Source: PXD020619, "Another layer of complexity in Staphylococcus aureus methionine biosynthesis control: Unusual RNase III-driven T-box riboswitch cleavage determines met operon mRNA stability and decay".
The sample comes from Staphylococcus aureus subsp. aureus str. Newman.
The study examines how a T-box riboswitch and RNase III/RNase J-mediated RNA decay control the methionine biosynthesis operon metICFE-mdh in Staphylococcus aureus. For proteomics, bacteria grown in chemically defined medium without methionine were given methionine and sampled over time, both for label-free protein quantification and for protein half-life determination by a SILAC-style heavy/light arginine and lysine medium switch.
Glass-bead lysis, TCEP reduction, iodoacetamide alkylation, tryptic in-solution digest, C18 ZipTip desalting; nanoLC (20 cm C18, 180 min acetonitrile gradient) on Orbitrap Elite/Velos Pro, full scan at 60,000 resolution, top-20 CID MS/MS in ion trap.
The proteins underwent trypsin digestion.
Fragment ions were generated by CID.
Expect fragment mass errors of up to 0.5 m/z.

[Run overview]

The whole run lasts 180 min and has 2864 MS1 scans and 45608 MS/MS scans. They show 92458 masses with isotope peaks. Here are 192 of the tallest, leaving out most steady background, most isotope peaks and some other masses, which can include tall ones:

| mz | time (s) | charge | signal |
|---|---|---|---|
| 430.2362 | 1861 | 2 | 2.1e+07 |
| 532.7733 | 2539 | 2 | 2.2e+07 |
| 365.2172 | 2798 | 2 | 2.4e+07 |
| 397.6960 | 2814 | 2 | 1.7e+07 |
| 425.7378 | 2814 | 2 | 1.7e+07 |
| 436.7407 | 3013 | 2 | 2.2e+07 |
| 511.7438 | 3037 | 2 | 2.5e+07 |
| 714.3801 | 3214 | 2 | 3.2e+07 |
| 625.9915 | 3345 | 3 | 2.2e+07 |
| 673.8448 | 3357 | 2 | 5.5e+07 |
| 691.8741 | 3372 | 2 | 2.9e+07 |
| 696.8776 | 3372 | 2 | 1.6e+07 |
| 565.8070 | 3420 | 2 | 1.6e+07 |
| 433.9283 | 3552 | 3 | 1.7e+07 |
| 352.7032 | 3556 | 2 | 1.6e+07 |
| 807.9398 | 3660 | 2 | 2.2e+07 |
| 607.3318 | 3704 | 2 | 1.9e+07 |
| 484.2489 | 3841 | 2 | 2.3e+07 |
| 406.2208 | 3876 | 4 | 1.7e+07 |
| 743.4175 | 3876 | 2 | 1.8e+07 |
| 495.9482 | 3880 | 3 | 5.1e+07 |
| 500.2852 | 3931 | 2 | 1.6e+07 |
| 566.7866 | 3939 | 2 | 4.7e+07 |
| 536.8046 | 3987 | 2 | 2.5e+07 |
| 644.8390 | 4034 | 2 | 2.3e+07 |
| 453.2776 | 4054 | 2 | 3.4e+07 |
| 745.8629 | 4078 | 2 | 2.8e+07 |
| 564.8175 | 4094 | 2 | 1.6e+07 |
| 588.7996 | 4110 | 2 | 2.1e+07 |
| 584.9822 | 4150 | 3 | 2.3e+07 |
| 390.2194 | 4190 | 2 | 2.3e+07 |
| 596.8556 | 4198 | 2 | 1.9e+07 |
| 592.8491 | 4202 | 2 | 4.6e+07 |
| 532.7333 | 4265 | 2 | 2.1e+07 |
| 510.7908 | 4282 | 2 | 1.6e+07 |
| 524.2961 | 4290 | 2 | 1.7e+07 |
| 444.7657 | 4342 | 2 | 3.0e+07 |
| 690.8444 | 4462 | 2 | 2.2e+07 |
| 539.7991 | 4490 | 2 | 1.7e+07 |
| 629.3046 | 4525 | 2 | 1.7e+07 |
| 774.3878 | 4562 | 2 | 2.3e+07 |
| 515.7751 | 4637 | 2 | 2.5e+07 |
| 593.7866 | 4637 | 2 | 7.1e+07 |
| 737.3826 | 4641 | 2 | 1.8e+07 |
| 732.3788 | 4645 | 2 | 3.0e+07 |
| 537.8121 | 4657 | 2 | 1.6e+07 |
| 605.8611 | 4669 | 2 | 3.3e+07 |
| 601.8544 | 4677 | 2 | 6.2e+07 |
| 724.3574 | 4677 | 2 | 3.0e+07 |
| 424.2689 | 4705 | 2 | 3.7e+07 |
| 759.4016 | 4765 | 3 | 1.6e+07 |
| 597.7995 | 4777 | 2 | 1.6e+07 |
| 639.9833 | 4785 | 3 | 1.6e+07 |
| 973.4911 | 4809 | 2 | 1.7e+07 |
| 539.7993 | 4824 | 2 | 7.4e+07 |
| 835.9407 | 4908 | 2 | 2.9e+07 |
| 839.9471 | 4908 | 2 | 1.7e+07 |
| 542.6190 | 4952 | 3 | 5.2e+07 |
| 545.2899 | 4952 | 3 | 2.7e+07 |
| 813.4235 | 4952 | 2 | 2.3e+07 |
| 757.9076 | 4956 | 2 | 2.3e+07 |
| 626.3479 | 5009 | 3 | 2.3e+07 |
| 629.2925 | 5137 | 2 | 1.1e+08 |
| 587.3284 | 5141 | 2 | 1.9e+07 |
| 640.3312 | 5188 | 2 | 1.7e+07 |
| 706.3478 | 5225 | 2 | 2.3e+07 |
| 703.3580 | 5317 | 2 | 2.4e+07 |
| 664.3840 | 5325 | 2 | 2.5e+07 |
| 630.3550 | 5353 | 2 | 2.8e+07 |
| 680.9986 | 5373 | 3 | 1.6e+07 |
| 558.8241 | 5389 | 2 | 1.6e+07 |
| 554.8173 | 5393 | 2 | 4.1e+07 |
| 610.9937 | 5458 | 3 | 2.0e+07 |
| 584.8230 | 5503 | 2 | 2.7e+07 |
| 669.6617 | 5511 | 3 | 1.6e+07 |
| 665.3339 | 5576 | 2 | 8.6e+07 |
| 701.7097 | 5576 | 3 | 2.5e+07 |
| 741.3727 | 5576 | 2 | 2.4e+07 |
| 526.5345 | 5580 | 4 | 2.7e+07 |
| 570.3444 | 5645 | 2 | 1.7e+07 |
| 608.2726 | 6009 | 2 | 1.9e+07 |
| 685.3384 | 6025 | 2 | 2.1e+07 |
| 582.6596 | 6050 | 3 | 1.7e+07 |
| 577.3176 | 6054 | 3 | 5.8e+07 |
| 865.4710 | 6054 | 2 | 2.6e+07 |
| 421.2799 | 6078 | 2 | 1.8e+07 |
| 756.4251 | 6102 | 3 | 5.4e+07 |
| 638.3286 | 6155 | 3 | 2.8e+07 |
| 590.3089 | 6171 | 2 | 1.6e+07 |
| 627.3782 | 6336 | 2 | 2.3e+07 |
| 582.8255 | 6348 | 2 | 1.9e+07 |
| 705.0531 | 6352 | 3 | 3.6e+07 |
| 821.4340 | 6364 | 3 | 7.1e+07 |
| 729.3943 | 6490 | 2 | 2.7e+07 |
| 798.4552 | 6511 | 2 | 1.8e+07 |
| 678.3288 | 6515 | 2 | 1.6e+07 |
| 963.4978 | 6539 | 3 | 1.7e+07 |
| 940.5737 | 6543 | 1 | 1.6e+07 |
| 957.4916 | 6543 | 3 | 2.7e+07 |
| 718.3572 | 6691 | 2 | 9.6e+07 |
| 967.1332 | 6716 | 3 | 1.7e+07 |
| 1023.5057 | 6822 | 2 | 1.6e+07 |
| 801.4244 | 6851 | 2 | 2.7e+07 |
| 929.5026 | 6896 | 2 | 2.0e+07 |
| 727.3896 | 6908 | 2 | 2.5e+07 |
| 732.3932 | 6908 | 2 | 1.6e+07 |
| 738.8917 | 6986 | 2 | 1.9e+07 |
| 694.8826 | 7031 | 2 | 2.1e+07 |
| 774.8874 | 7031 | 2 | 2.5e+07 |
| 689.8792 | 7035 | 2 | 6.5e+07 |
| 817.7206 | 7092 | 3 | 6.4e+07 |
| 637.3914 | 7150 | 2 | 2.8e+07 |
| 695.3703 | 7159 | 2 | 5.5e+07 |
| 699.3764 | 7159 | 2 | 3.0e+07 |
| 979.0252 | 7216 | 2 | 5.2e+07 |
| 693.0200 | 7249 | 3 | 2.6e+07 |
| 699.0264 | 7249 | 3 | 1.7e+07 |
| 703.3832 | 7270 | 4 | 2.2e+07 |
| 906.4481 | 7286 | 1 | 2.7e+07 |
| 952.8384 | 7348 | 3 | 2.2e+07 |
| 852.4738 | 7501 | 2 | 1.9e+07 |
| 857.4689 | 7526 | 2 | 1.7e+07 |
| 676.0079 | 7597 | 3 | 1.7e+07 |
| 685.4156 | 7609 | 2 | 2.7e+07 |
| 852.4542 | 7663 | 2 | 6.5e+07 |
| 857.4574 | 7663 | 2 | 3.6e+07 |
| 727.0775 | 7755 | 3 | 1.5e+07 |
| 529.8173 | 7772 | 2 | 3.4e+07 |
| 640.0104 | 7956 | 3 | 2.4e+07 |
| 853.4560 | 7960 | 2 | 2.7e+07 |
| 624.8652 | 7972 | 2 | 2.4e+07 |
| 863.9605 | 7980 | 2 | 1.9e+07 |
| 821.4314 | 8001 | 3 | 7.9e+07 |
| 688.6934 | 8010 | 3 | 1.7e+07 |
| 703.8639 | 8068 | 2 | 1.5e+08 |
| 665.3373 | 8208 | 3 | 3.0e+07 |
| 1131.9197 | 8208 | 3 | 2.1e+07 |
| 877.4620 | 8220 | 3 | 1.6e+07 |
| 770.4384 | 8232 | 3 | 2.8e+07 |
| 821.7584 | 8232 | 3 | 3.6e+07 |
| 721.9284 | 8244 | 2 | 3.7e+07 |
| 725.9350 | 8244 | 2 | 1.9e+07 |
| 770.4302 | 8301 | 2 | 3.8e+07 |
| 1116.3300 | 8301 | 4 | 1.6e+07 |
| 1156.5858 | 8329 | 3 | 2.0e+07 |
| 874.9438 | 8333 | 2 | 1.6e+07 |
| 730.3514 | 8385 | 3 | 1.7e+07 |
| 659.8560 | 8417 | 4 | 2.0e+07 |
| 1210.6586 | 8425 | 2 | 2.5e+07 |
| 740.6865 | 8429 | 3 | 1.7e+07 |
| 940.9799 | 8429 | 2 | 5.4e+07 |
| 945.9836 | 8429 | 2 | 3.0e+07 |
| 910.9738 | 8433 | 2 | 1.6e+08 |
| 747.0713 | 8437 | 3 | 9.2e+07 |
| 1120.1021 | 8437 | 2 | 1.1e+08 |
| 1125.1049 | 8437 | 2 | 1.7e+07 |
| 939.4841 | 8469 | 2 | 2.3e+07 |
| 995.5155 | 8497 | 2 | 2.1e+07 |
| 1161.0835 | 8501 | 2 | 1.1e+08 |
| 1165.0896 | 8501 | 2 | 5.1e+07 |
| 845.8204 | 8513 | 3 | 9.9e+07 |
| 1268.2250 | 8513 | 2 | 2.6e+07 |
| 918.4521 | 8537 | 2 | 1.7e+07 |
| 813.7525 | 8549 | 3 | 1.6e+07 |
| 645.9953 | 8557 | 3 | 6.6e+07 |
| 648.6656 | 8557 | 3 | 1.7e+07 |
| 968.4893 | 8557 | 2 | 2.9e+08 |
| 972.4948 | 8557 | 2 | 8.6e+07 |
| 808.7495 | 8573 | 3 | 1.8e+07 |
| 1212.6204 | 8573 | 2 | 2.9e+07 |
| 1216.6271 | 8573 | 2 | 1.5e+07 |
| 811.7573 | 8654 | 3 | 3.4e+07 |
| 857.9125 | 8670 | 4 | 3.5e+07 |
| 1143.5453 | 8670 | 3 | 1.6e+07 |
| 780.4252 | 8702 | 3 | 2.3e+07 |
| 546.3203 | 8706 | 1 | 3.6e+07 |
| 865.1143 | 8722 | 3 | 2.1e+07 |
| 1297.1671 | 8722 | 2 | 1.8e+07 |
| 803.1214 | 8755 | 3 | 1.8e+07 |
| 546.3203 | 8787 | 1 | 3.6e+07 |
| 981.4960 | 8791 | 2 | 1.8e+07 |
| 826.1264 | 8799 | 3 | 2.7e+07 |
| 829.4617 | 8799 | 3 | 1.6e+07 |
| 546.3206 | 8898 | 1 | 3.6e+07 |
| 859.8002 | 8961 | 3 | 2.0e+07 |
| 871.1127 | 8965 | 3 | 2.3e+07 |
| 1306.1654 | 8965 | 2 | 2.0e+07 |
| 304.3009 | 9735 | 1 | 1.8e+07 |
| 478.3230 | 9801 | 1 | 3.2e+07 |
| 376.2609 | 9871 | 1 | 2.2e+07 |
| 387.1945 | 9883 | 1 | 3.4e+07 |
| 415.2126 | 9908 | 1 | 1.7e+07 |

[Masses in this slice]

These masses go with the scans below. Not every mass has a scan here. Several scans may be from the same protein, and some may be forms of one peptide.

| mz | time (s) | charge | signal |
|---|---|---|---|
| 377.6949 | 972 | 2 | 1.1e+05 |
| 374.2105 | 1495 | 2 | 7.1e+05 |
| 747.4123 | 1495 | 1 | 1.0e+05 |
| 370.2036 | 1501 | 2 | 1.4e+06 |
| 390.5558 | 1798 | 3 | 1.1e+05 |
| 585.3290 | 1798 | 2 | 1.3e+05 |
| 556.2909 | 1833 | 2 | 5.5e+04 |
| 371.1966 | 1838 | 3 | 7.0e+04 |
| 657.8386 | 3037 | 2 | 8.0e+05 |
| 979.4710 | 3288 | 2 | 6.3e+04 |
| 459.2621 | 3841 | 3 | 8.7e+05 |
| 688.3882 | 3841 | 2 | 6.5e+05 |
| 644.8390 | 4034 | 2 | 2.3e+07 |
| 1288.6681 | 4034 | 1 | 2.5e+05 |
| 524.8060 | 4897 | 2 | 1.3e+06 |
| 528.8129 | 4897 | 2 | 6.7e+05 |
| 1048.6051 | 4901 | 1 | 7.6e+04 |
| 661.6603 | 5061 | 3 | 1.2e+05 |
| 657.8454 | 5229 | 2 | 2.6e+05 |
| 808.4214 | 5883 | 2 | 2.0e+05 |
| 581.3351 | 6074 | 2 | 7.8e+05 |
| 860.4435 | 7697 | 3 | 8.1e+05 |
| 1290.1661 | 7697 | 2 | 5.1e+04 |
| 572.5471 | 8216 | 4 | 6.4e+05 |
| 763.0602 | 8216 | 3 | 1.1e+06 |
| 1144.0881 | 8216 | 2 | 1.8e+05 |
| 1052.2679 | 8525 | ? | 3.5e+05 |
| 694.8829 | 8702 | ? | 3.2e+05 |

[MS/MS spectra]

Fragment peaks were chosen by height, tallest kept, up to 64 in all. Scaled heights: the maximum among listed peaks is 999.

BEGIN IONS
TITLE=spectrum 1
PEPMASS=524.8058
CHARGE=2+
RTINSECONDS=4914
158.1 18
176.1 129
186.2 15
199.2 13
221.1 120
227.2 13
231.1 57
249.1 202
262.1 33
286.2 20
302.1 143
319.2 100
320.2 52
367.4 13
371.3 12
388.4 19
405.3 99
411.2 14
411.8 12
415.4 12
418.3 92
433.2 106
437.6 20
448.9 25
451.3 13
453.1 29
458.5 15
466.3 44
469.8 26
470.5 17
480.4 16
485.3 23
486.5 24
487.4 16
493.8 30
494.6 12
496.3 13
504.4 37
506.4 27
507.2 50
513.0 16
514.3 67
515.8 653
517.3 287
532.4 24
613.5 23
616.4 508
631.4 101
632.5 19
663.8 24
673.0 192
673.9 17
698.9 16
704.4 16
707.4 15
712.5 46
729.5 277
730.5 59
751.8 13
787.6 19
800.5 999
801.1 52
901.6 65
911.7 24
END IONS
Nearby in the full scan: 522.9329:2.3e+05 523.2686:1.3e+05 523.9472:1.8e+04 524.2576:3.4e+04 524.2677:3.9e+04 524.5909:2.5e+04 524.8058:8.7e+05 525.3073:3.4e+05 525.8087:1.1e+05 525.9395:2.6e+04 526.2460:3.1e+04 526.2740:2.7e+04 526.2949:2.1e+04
Leading candidate: FTALVVVGDK (almost certain)
Fragment annotation: 800.5 = y8; 515.8 = p-H2O++; 616.4 = y6; 517.3 = y5; 729.5 = y7; 249.1 = b2; 302.1 = y3-NH3 or b3-H2O; 221.1 = a2; 433.2 = b4; 631.4 = b6; 319.2 = y3; 405.3 = a4; 418.3 = y4; 514.3 = b5-H2O; 901.6 = y9; 231.1 = b2-H2O; 320.2 = b3; 504.4 = a5; 262.1 = y2; 532.4 = b5; 613.5 = b6-H2O; 632.5 = b6 13C

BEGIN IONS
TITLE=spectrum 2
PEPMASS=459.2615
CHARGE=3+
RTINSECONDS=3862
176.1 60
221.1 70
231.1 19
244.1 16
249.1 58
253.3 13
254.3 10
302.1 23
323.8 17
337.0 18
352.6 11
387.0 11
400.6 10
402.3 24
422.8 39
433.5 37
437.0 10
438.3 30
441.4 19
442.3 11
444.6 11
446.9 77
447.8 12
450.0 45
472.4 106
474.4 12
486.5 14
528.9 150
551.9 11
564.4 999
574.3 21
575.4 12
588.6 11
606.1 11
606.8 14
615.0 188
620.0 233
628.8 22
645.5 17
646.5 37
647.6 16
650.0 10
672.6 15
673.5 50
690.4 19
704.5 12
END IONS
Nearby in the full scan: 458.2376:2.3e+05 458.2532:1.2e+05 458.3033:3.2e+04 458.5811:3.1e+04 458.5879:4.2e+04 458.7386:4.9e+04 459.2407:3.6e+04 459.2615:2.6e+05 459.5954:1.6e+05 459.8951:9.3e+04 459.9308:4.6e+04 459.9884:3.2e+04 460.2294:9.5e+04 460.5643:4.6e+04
Relative to scan 1, this peptide measures about 327.17 Da heavier. Shared peaks include scan 1's b2 and b4. Shifted by that mass: scan 1's y3 to 646.5 (y6 here).
Leading candidate: FTALVVVGDKNGR (almost certain)
Fragment annotation: 564.4 = y11++; 615.0 = y12++; 528.9 = y10++; 472.4 = y9++; 221.1 = a2; 249.1 = b2; 422.8 = y8++; 433.5 = b4; 646.5 = y6; 647.6 = y6 13C

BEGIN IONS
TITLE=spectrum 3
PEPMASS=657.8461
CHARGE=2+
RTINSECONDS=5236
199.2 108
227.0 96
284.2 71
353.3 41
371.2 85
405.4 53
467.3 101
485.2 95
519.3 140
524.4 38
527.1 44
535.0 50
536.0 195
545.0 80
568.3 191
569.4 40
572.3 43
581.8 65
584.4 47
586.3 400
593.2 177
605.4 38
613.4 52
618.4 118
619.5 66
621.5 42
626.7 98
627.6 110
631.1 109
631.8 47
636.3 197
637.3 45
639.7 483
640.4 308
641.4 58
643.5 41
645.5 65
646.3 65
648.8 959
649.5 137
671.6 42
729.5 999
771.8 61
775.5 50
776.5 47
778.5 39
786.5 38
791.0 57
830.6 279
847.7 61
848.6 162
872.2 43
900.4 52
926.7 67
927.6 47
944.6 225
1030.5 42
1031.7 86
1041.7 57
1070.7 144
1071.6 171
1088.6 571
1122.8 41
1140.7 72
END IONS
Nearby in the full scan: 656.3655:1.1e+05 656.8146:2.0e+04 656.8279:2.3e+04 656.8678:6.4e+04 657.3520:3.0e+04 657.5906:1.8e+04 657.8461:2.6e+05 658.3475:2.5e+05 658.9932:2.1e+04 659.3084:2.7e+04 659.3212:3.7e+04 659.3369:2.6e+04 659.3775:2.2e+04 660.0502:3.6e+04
Leading candidate: (+26.02)-SLGSNTPINMVR (more likely than not)
Fragment annotation: 729.5 = y6; 648.8 = p-H2O++; 1088.6 = y10; 586.3 = b6; 830.6 = y7; 944.6 = y8; 536.0 = y10-H2O++; 568.3 = b6-H2O; 1071.6 = y10-NH3; 519.3 = y4; 199.2 = a2; 467.3 = b5-H2O; 227.0 = b2; 485.2 = b5; 1031.7 = y9; 371.2 = b4; 545.0 = y10++; 1140.7 = b11; 284.2 = b3; 1041.7 = b10; 405.4 = y3; 1122.8 = b11-H2O; 353.3 = b4-H2O; 778.5 = b8-H2O

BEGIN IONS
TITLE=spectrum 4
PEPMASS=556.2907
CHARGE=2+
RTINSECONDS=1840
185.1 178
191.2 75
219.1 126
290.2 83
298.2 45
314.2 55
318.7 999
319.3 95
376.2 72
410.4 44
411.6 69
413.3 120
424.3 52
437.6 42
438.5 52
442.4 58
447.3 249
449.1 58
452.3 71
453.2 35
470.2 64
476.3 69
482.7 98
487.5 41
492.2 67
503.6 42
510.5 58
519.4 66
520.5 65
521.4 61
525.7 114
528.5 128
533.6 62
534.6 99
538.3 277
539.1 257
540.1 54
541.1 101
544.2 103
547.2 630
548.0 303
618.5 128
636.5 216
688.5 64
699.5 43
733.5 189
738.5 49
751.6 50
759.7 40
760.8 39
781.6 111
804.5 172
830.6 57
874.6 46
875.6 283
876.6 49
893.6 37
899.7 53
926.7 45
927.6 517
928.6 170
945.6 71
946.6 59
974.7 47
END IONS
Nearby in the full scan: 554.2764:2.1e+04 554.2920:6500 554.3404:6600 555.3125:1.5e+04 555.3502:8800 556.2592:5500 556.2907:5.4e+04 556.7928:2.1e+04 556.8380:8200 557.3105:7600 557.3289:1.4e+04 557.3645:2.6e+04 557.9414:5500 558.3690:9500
Leading candidate: FAAADGR(+10.01)VER(+10.01) (almost certain)
Fragment annotation: 318.7 = y5++; 547.2 = p-H2O++; 927.6 = b9; 875.6 = y8-H2O; 447.3 = y8++; 636.5 = y5; 733.5 = y6-H2O; 185.1 = y1; 804.5 = y7-H2O; 928.6 = b9 13C; 219.1 = b2; 413.3 = y3; 290.2 = b3; 191.2 = a2; 376.2 = y6++; 476.3 = b5; 314.2 = y2; 876.6 = y8-H2O 13C; 699.5 = b7; 893.6 = y8

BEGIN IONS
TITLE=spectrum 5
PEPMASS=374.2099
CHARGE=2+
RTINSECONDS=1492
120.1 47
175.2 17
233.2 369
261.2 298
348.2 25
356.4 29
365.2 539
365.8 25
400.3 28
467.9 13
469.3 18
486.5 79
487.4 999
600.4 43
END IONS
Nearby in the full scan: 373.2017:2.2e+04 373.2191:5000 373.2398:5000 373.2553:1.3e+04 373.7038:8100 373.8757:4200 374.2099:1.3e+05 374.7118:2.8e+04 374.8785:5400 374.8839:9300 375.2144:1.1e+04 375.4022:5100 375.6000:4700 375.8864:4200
Leading candidate: FLSGSTK(+8.01) (almost certain)
Fragment annotation: 487.4 = y5; 365.2 = p-H2O++; 233.2 = a2; 261.2 = b2; 600.4 = y6; 400.3 = y4; 348.2 = b3; 469.3 = y5-H2O

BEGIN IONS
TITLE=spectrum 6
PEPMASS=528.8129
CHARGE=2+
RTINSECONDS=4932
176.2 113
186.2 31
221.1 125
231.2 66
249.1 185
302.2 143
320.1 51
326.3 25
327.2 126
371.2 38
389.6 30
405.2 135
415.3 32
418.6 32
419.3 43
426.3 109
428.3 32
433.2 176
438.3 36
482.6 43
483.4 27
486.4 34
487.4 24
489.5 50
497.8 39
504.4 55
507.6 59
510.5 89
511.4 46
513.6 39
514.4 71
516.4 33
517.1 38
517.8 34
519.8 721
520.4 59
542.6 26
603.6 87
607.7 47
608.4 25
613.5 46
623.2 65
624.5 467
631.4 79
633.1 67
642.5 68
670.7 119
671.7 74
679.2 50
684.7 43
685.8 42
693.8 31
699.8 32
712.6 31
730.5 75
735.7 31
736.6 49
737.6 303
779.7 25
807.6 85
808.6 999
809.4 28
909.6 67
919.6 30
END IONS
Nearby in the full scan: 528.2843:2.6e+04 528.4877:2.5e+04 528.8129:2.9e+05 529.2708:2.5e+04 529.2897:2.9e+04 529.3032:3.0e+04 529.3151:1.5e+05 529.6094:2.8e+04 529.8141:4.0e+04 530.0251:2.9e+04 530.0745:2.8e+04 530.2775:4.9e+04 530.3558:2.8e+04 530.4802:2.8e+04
Relative to scan 1, this peptide measures about 8.01 Da heavier. Recurring here: that scan's b2, b4 and b6. Moved by the same mass: that scan's y3 to 327.2, y4 to 426.3, y6 to 624.5, y7 to 737.6, y8 to 808.6.
Leading candidate: FTALVVVGDK(+8.01) (almost certain)
Fragment annotation: 808.6 = y8; 519.8 = p-H2O++; 624.5 = y6; 737.6 = y7; 249.1 = b2; 433.2 = b4; 302.2 = b3-H2O; 405.2 = y8++ or a4; 327.2 = y3; 221.1 = a2; 426.3 = y4; 631.4 = b6; 730.5 = b7; 514.4 = b5-H2O; 909.6 = y9; 231.2 = b2-H2O; 504.4 = a5; 613.5 = b6-H2O; 415.3 = b4-H2O; 712.6 = b7-H2O

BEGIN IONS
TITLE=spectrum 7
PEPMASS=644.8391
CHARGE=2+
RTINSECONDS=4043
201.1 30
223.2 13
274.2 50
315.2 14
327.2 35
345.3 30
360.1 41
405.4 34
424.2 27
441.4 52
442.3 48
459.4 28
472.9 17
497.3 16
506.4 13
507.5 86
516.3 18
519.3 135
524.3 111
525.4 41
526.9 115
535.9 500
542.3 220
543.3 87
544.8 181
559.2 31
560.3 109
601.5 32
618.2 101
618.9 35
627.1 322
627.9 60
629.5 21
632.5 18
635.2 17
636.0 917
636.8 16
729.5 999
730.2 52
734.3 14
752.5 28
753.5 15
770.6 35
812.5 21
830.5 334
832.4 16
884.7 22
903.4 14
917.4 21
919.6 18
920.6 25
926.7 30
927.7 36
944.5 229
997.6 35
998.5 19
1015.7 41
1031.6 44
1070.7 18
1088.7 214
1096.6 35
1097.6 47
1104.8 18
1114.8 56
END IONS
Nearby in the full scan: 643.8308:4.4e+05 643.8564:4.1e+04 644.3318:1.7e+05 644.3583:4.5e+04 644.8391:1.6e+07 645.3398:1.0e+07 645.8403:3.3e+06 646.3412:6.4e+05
Leading candidate: SLGSNTPINMVR (almost certain)
Fragment annotation: 729.5 = y6; 636.0 = p-H2O++; 535.9 = y10-H2O++; 830.5 = y7; 944.5 = y8; 542.3 = b6-H2O; 1088.7 = y10; 544.8 = y10++; 519.3 = y4; 560.3 = b6; 507.5 = y9-H2O++; 1114.8 = b11; 441.4 = b5-H2O; 274.2 = y2; 1097.6 = b11-NH3; 1031.6 = y9; 1015.7 = b10; 327.2 = b4-H2O; 1096.6 = b11-H2O; 770.6 = b8; 997.6 = b10-H2O; 405.4 = y3; 601.5 = y11++; 201.1 = b2; 345.3 = b4; 926.7 = y8-H2O; 752.5 = b8-H2O; 459.4 = b5; 812.5 = y7-H2O

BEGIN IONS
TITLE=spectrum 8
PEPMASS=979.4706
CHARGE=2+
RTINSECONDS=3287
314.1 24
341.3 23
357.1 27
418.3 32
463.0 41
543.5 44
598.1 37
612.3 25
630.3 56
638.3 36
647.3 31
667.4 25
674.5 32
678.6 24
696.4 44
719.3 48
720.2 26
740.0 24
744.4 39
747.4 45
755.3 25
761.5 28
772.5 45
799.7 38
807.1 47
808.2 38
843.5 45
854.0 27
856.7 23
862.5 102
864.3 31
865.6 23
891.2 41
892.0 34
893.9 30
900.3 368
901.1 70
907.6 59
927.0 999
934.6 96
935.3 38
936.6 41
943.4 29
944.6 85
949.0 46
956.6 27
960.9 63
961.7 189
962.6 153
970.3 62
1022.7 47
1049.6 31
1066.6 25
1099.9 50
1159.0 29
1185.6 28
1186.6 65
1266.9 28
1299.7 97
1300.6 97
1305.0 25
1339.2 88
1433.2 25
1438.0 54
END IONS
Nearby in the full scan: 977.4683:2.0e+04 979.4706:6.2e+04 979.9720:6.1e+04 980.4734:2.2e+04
Leading candidate: none found

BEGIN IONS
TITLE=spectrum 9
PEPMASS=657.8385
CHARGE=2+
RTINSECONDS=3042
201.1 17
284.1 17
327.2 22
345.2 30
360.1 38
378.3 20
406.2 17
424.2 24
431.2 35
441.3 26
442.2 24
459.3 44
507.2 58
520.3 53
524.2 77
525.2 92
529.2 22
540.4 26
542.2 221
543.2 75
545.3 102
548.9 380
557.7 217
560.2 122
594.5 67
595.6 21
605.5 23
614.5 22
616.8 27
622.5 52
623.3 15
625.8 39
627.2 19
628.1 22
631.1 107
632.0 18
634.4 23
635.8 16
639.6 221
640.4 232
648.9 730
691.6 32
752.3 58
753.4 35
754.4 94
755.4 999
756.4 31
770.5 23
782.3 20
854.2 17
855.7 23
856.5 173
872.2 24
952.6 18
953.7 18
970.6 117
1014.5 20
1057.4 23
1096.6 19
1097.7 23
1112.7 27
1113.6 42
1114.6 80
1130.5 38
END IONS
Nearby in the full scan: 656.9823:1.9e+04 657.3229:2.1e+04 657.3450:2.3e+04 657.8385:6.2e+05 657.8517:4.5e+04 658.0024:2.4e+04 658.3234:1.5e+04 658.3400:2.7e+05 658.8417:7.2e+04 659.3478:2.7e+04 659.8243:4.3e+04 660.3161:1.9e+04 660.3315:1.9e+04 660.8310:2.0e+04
Relative to scan 7, this peptide measures about 26.00 Da heavier. Shared peaks include that scan's b2, b4, b5, b6 and b8. Moved by the same mass: scan 7's y4 to 545.3, y6 to 755.4, y7 to 856.5, y8 to 970.6, y10 to 1114.6.
Leading candidate: SLGSNTPINM(+15.99)VR(+10.01) (almost certain)
Fragment annotation: 755.4 = y6; 648.9 = p-H2O++; 548.9 = y10-H2O++; 640.4 = y5-H2O or b7-NH3; 542.2 = b6-H2O; 557.7 = y10++; 856.5 = y7; 560.2 = b6; 970.6 = y8; 545.3 = y4; 1114.6 = y10; 752.3 = b8-H2O; 459.3 = b5; 1113.6 = b11-NH3; 1130.5 = b11; 756.4 = y6 13C; 345.2 = b4; 1112.7 = b11-H2O; 441.3 = b5-H2O; 770.5 = b8; 327.2 = b4-H2O; 614.5 = y11++; 378.3 = y6++; 1014.5 = b10-NH3; 1096.6 = y10-H2O; 952.6 = y8-H2O; 201.1 = b2

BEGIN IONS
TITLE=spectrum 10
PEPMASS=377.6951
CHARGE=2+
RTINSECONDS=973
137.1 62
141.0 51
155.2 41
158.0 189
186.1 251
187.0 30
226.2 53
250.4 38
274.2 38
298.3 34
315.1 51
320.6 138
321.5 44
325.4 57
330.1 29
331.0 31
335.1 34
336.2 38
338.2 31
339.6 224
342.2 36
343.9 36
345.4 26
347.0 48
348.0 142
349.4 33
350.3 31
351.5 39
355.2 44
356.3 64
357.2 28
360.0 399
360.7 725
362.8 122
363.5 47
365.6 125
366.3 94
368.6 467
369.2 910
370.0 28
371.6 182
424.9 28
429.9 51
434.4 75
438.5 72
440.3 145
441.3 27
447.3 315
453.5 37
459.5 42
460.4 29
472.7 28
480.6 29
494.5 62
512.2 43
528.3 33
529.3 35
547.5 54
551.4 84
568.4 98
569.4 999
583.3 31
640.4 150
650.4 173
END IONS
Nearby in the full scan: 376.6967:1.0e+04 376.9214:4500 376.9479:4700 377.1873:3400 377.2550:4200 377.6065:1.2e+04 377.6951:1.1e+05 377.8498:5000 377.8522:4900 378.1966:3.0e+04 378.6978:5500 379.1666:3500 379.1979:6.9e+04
Leading candidate: NAEDVAK(+8.01) (almost certain)
Fragment annotation: 569.4 = y5; 368.6 = p-H2O++; 186.1 = b2; 158.0 = a2; 640.4 = y6; 440.3 = y4; 320.6 = y6++; 551.4 = y5-H2O; 325.4 = y3; 226.2 = y2; 315.1 = b3; 512.2 = b5-NH3; 155.2 = y1; 529.3 = b5; 298.3 = b3-NH3; 583.3 = b6-NH3; 441.3 = y4 13C

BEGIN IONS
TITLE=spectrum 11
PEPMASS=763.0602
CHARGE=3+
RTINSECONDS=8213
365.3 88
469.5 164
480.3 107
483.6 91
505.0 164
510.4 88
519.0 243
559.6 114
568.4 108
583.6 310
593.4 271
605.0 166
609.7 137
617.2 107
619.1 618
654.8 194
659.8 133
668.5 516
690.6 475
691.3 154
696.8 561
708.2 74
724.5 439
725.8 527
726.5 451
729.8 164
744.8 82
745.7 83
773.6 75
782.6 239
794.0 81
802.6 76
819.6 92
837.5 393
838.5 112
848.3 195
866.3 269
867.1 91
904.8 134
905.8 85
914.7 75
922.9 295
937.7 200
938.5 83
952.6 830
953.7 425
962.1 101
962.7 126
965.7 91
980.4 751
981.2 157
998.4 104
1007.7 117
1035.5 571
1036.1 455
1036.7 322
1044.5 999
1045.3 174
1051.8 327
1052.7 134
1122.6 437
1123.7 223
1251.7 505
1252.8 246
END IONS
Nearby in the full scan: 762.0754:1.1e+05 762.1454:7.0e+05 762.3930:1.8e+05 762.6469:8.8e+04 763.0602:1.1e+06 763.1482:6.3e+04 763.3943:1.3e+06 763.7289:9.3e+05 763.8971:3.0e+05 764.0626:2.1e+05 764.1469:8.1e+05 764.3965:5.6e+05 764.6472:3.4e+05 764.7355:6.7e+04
Leading candidate: TVQDIKDHVEAVDIMLDAFK (almost certain)
Fragment annotation: 1044.5 = y18++; 952.6 = y8; 980.4 = y17++; 619.1 = b11++; 696.8 = y18+++; 725.8 = b13++; 668.5 = b12++; 1251.7 = y11; 724.5 = y6; 1122.6 = y10; 953.7 = y8 13C; 837.5 = y7; 1051.8 = y9; 583.6 = b10++; 922.9 = y16++; 593.4 = y5; 866.3 = y15++; 1252.8 = y11 13C; 519.0 = b9++; 782.6 = b14++ or b7-H2O; 1123.7 = y10 13C; 937.7 = b8; 848.3 = b15++; 469.5 = b8++; 729.8 = y19+++; 904.8 = b16++; 1052.7 = y9 13C; 838.5 = y7 13C; 480.3 = y4; 962.1 = b17++; 819.6 = y7-H2O; 365.3 = y3; 938.5 = b8 13C; 744.8 = y13++; 773.6 = b14-H2O++

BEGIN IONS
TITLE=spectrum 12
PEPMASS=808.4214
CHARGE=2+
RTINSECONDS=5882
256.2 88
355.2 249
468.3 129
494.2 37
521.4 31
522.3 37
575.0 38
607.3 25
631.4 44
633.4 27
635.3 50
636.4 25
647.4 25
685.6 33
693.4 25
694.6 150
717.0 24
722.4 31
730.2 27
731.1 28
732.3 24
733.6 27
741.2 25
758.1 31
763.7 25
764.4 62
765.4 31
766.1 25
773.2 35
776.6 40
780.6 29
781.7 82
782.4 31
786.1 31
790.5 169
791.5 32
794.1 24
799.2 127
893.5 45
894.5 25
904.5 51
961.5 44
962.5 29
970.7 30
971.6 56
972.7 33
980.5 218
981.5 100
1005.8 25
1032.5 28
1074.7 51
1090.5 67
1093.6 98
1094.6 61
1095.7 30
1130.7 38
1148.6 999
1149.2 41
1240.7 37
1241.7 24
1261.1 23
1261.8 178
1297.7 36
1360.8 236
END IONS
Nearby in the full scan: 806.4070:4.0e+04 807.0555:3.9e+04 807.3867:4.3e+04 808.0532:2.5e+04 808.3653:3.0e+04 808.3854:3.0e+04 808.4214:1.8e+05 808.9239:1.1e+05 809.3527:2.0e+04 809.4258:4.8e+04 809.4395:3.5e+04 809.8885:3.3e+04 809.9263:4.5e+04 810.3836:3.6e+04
Leading candidate: (+57.02)-VVVIPTDEESMIAR (about even)
Fragment annotation: 1148.6 = y10; 355.2 = b3; 1360.8 = y12; 1261.8 = y11; 468.3 = b4; 799.2 = p-H2O++; 256.2 = b2; 781.7 = b7; 631.4 = y11++; 1130.7 = y10-H2O

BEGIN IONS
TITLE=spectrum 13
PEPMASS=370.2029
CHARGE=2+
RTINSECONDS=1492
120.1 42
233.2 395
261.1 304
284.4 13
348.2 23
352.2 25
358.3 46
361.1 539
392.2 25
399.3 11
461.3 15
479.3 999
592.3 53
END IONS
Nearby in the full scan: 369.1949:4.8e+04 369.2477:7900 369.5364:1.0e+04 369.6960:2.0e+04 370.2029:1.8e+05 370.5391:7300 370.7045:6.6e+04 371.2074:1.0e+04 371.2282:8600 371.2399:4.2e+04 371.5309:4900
Compared with scan 5, the neutral mass is about 8.01 Da lighter. Shared peaks include scan 5's b2 and b3. Shifted by that mass: that scan's y4 to 392.2, y5 to 479.3, y6 to 592.3.
Leading candidate: FLSGSTK (almost certain)
Fragment annotation: 479.3 = y5; 361.1 = p-H2O++; 233.2 = a2; 261.1 = b2; 592.3 = y6; 392.2 = y4; 348.2 = b3; 461.3 = y5-H2O

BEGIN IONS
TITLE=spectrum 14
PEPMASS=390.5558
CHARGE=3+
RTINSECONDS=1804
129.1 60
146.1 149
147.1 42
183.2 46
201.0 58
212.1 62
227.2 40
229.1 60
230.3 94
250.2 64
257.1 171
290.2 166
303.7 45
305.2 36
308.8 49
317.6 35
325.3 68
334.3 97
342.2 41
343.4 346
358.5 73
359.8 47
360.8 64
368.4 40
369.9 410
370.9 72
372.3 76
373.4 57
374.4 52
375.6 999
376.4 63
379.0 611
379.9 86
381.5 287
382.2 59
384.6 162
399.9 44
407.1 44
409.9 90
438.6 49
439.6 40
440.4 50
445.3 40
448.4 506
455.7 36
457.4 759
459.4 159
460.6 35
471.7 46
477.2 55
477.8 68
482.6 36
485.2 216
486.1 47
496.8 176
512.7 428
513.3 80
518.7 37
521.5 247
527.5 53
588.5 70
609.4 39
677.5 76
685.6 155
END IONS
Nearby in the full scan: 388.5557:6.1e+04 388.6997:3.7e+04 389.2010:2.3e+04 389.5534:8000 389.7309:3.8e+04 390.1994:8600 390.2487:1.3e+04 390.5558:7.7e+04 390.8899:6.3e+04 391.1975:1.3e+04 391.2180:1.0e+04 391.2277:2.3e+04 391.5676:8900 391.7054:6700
Leading candidate: (+57.02)-AQEVPEAIKK (highly likely)
Fragment annotation: 457.4 = y8++; 448.4 = b8++; 512.7 = b9++; 343.4 = y6++; 521.5 = y9++; 485.2 = b4; 257.1 = b2; 459.4 = y4; 685.6 = y6; 334.3 = y6-H2O++; 230.3 = y4++; 588.5 = y5; 486.1 = b4 13C; 460.6 = y4 13C

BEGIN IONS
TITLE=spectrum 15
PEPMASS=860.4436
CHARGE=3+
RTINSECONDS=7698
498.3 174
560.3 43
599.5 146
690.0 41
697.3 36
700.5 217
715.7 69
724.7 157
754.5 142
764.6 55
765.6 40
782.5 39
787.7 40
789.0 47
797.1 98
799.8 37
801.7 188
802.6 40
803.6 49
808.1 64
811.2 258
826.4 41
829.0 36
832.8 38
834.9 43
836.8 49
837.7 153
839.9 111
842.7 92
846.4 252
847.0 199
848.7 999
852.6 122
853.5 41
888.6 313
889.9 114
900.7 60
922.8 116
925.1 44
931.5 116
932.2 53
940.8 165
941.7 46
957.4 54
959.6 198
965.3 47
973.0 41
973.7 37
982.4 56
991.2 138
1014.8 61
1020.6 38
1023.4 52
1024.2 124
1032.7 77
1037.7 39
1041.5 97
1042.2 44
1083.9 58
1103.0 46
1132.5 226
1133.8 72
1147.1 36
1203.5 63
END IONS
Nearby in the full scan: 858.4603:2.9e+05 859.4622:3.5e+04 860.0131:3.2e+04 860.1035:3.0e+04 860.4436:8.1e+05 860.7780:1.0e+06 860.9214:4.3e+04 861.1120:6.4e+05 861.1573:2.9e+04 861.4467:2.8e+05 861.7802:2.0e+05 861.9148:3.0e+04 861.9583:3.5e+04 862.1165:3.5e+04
Leading candidate: TQQTFEHIFPYDIASTTTPLLR (almost certain)
Fragment annotation: 888.6 = y8; 811.2 = b13++; 846.4 = b14++; 1132.5 = b9; 700.5 = y6; 959.6 = y9; 498.3 = y4; 940.8 = b16++; 724.7 = y13++; 837.7 = b14-H2O++; 599.5 = y5; 754.5 = b12++; 991.2 = b17++; 931.5 = b16-H2O++; 889.9 = b15++; 1041.5 = b18++

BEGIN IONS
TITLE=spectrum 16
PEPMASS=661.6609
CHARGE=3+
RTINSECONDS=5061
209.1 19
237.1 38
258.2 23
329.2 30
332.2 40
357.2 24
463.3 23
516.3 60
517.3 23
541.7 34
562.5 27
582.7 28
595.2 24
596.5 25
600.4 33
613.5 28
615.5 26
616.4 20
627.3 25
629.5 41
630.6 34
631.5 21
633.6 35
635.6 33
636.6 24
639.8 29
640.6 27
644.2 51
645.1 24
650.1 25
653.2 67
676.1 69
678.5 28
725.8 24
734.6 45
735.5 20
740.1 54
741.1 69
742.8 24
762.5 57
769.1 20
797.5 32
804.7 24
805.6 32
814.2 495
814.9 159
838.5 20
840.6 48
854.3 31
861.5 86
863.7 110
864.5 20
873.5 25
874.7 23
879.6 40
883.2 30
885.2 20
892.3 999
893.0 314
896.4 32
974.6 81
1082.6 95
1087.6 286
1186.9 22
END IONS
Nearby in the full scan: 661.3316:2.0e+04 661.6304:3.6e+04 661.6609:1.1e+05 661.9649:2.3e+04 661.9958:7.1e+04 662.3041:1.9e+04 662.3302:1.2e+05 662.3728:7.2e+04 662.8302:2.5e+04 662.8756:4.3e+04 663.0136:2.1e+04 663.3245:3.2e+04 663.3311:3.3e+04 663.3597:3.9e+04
Leading candidate: SLGVFEGEYKDEISANPK (almost certain)
Fragment annotation: 892.3 = y16++; 814.2 = y14++; 863.7 = y15++; 1082.6 = a10; 861.5 = b16-H2O++; 676.1 = y12++; 516.3 = y5; 734.6 = b13++; 629.5 = y6; 613.5 = b11++; 615.5 = b6-H2O; 873.5 = y8; 357.2 = b4; 517.3 = y5 13C; 258.2 = b3

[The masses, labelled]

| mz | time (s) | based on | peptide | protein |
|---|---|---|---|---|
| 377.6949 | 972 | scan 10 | NAEDVAK(+8.01) | rpsE |
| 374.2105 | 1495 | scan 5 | FLSGSTK(+8.01) | rpmE2 |
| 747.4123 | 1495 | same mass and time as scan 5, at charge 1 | FLSGSTK(+8.01) | rpmE2 |
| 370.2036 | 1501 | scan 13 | FLSGSTK | rpmE2 |
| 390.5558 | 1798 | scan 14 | (+57.02)-AQEVPEAIKK | rpsE |
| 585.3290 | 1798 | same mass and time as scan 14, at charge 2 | (+57.02)-AQEVPEAIKK | rpsE |
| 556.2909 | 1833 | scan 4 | FAAADGR(+10.01)VER(+10.01) | rpmE2 |
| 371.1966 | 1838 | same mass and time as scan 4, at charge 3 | FAAADGR(+10.01)VER(+10.01) | rpmE2 |
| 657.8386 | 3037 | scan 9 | SLGSNTPINM(+15.99)VR(+10.01) | rpsE |
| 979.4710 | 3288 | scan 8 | not assigned | - |
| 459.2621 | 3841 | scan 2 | FTALVVVGDKNGR | rpsE |
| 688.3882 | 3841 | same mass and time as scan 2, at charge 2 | FTALVVVGDKNGR | rpsE |
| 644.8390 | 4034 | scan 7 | SLGSNTPINMVR | rpsE |
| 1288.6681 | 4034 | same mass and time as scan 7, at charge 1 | SLGSNTPINMVR | rpsE |
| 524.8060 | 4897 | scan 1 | FTALVVVGDK | rpsE |
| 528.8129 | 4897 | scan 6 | FTALVVVGDK(+8.01) | rpsE |
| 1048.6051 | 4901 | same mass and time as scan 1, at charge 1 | FTALVVVGDK | rpsE |
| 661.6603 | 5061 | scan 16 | SLGVFEGEYKDEISANPK | phosphoglycerate mutase (2,3-diphosphoglycerate-dependent) (A0A0H3K6X8) |
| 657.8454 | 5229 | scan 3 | (+26.02)-SLGSNTPINMVR (uncertain) | rpsE, if the peptide is right |
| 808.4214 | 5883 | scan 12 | (+57.02)-VVVIPTDEESMIAR (only a guess) | ackA, if the peptide is right |
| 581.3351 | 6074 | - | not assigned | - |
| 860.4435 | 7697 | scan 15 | TQQTFEHIFPYDIASTTTPLLR | phosphoglycerate mutase (2,3-diphosphoglycerate-dependent) (A0A0H3K6X8) |
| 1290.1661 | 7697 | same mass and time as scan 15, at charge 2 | TQQTFEHIFPYDIASTTTPLLR | phosphoglycerate mutase (2,3-diphosphoglycerate-dependent) (A0A0H3K6X8) |
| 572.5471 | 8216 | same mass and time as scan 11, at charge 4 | TVQDIKDHVEAVDIMLDAFK | ackA |
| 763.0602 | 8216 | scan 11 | TVQDIKDHVEAVDIMLDAFK | ackA |
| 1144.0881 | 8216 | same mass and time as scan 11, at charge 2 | TVQDIKDHVEAVDIMLDAFK | ackA |
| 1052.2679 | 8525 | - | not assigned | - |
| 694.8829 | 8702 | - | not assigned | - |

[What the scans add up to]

- Scans 1, 2, 6, 7, 9, 10 and 14: 5 peptides of Small ribosomal subunit protein uS5 (rpsE, P66578). These scans cover residues 33-45, 53-62, 127-138 and 149-155 of its 166 residues. Scan 3 may belong here too.
- Scans 4, 5 and 13: 2 peptides of Large ribosomal subunit protein bL31B (rpmE2, A6QIW4). These scans cover residues 23-29 and 64-73 of its 84 residues.
- Scans 15 and 16: 2 peptides of phosphoglycerate mutase (2,3-diphosphoglycerate-dependent) (NWMN_0367, A0A0H3K6X8). These scans cover residues 63-84 and 87-104 of its 193 residues.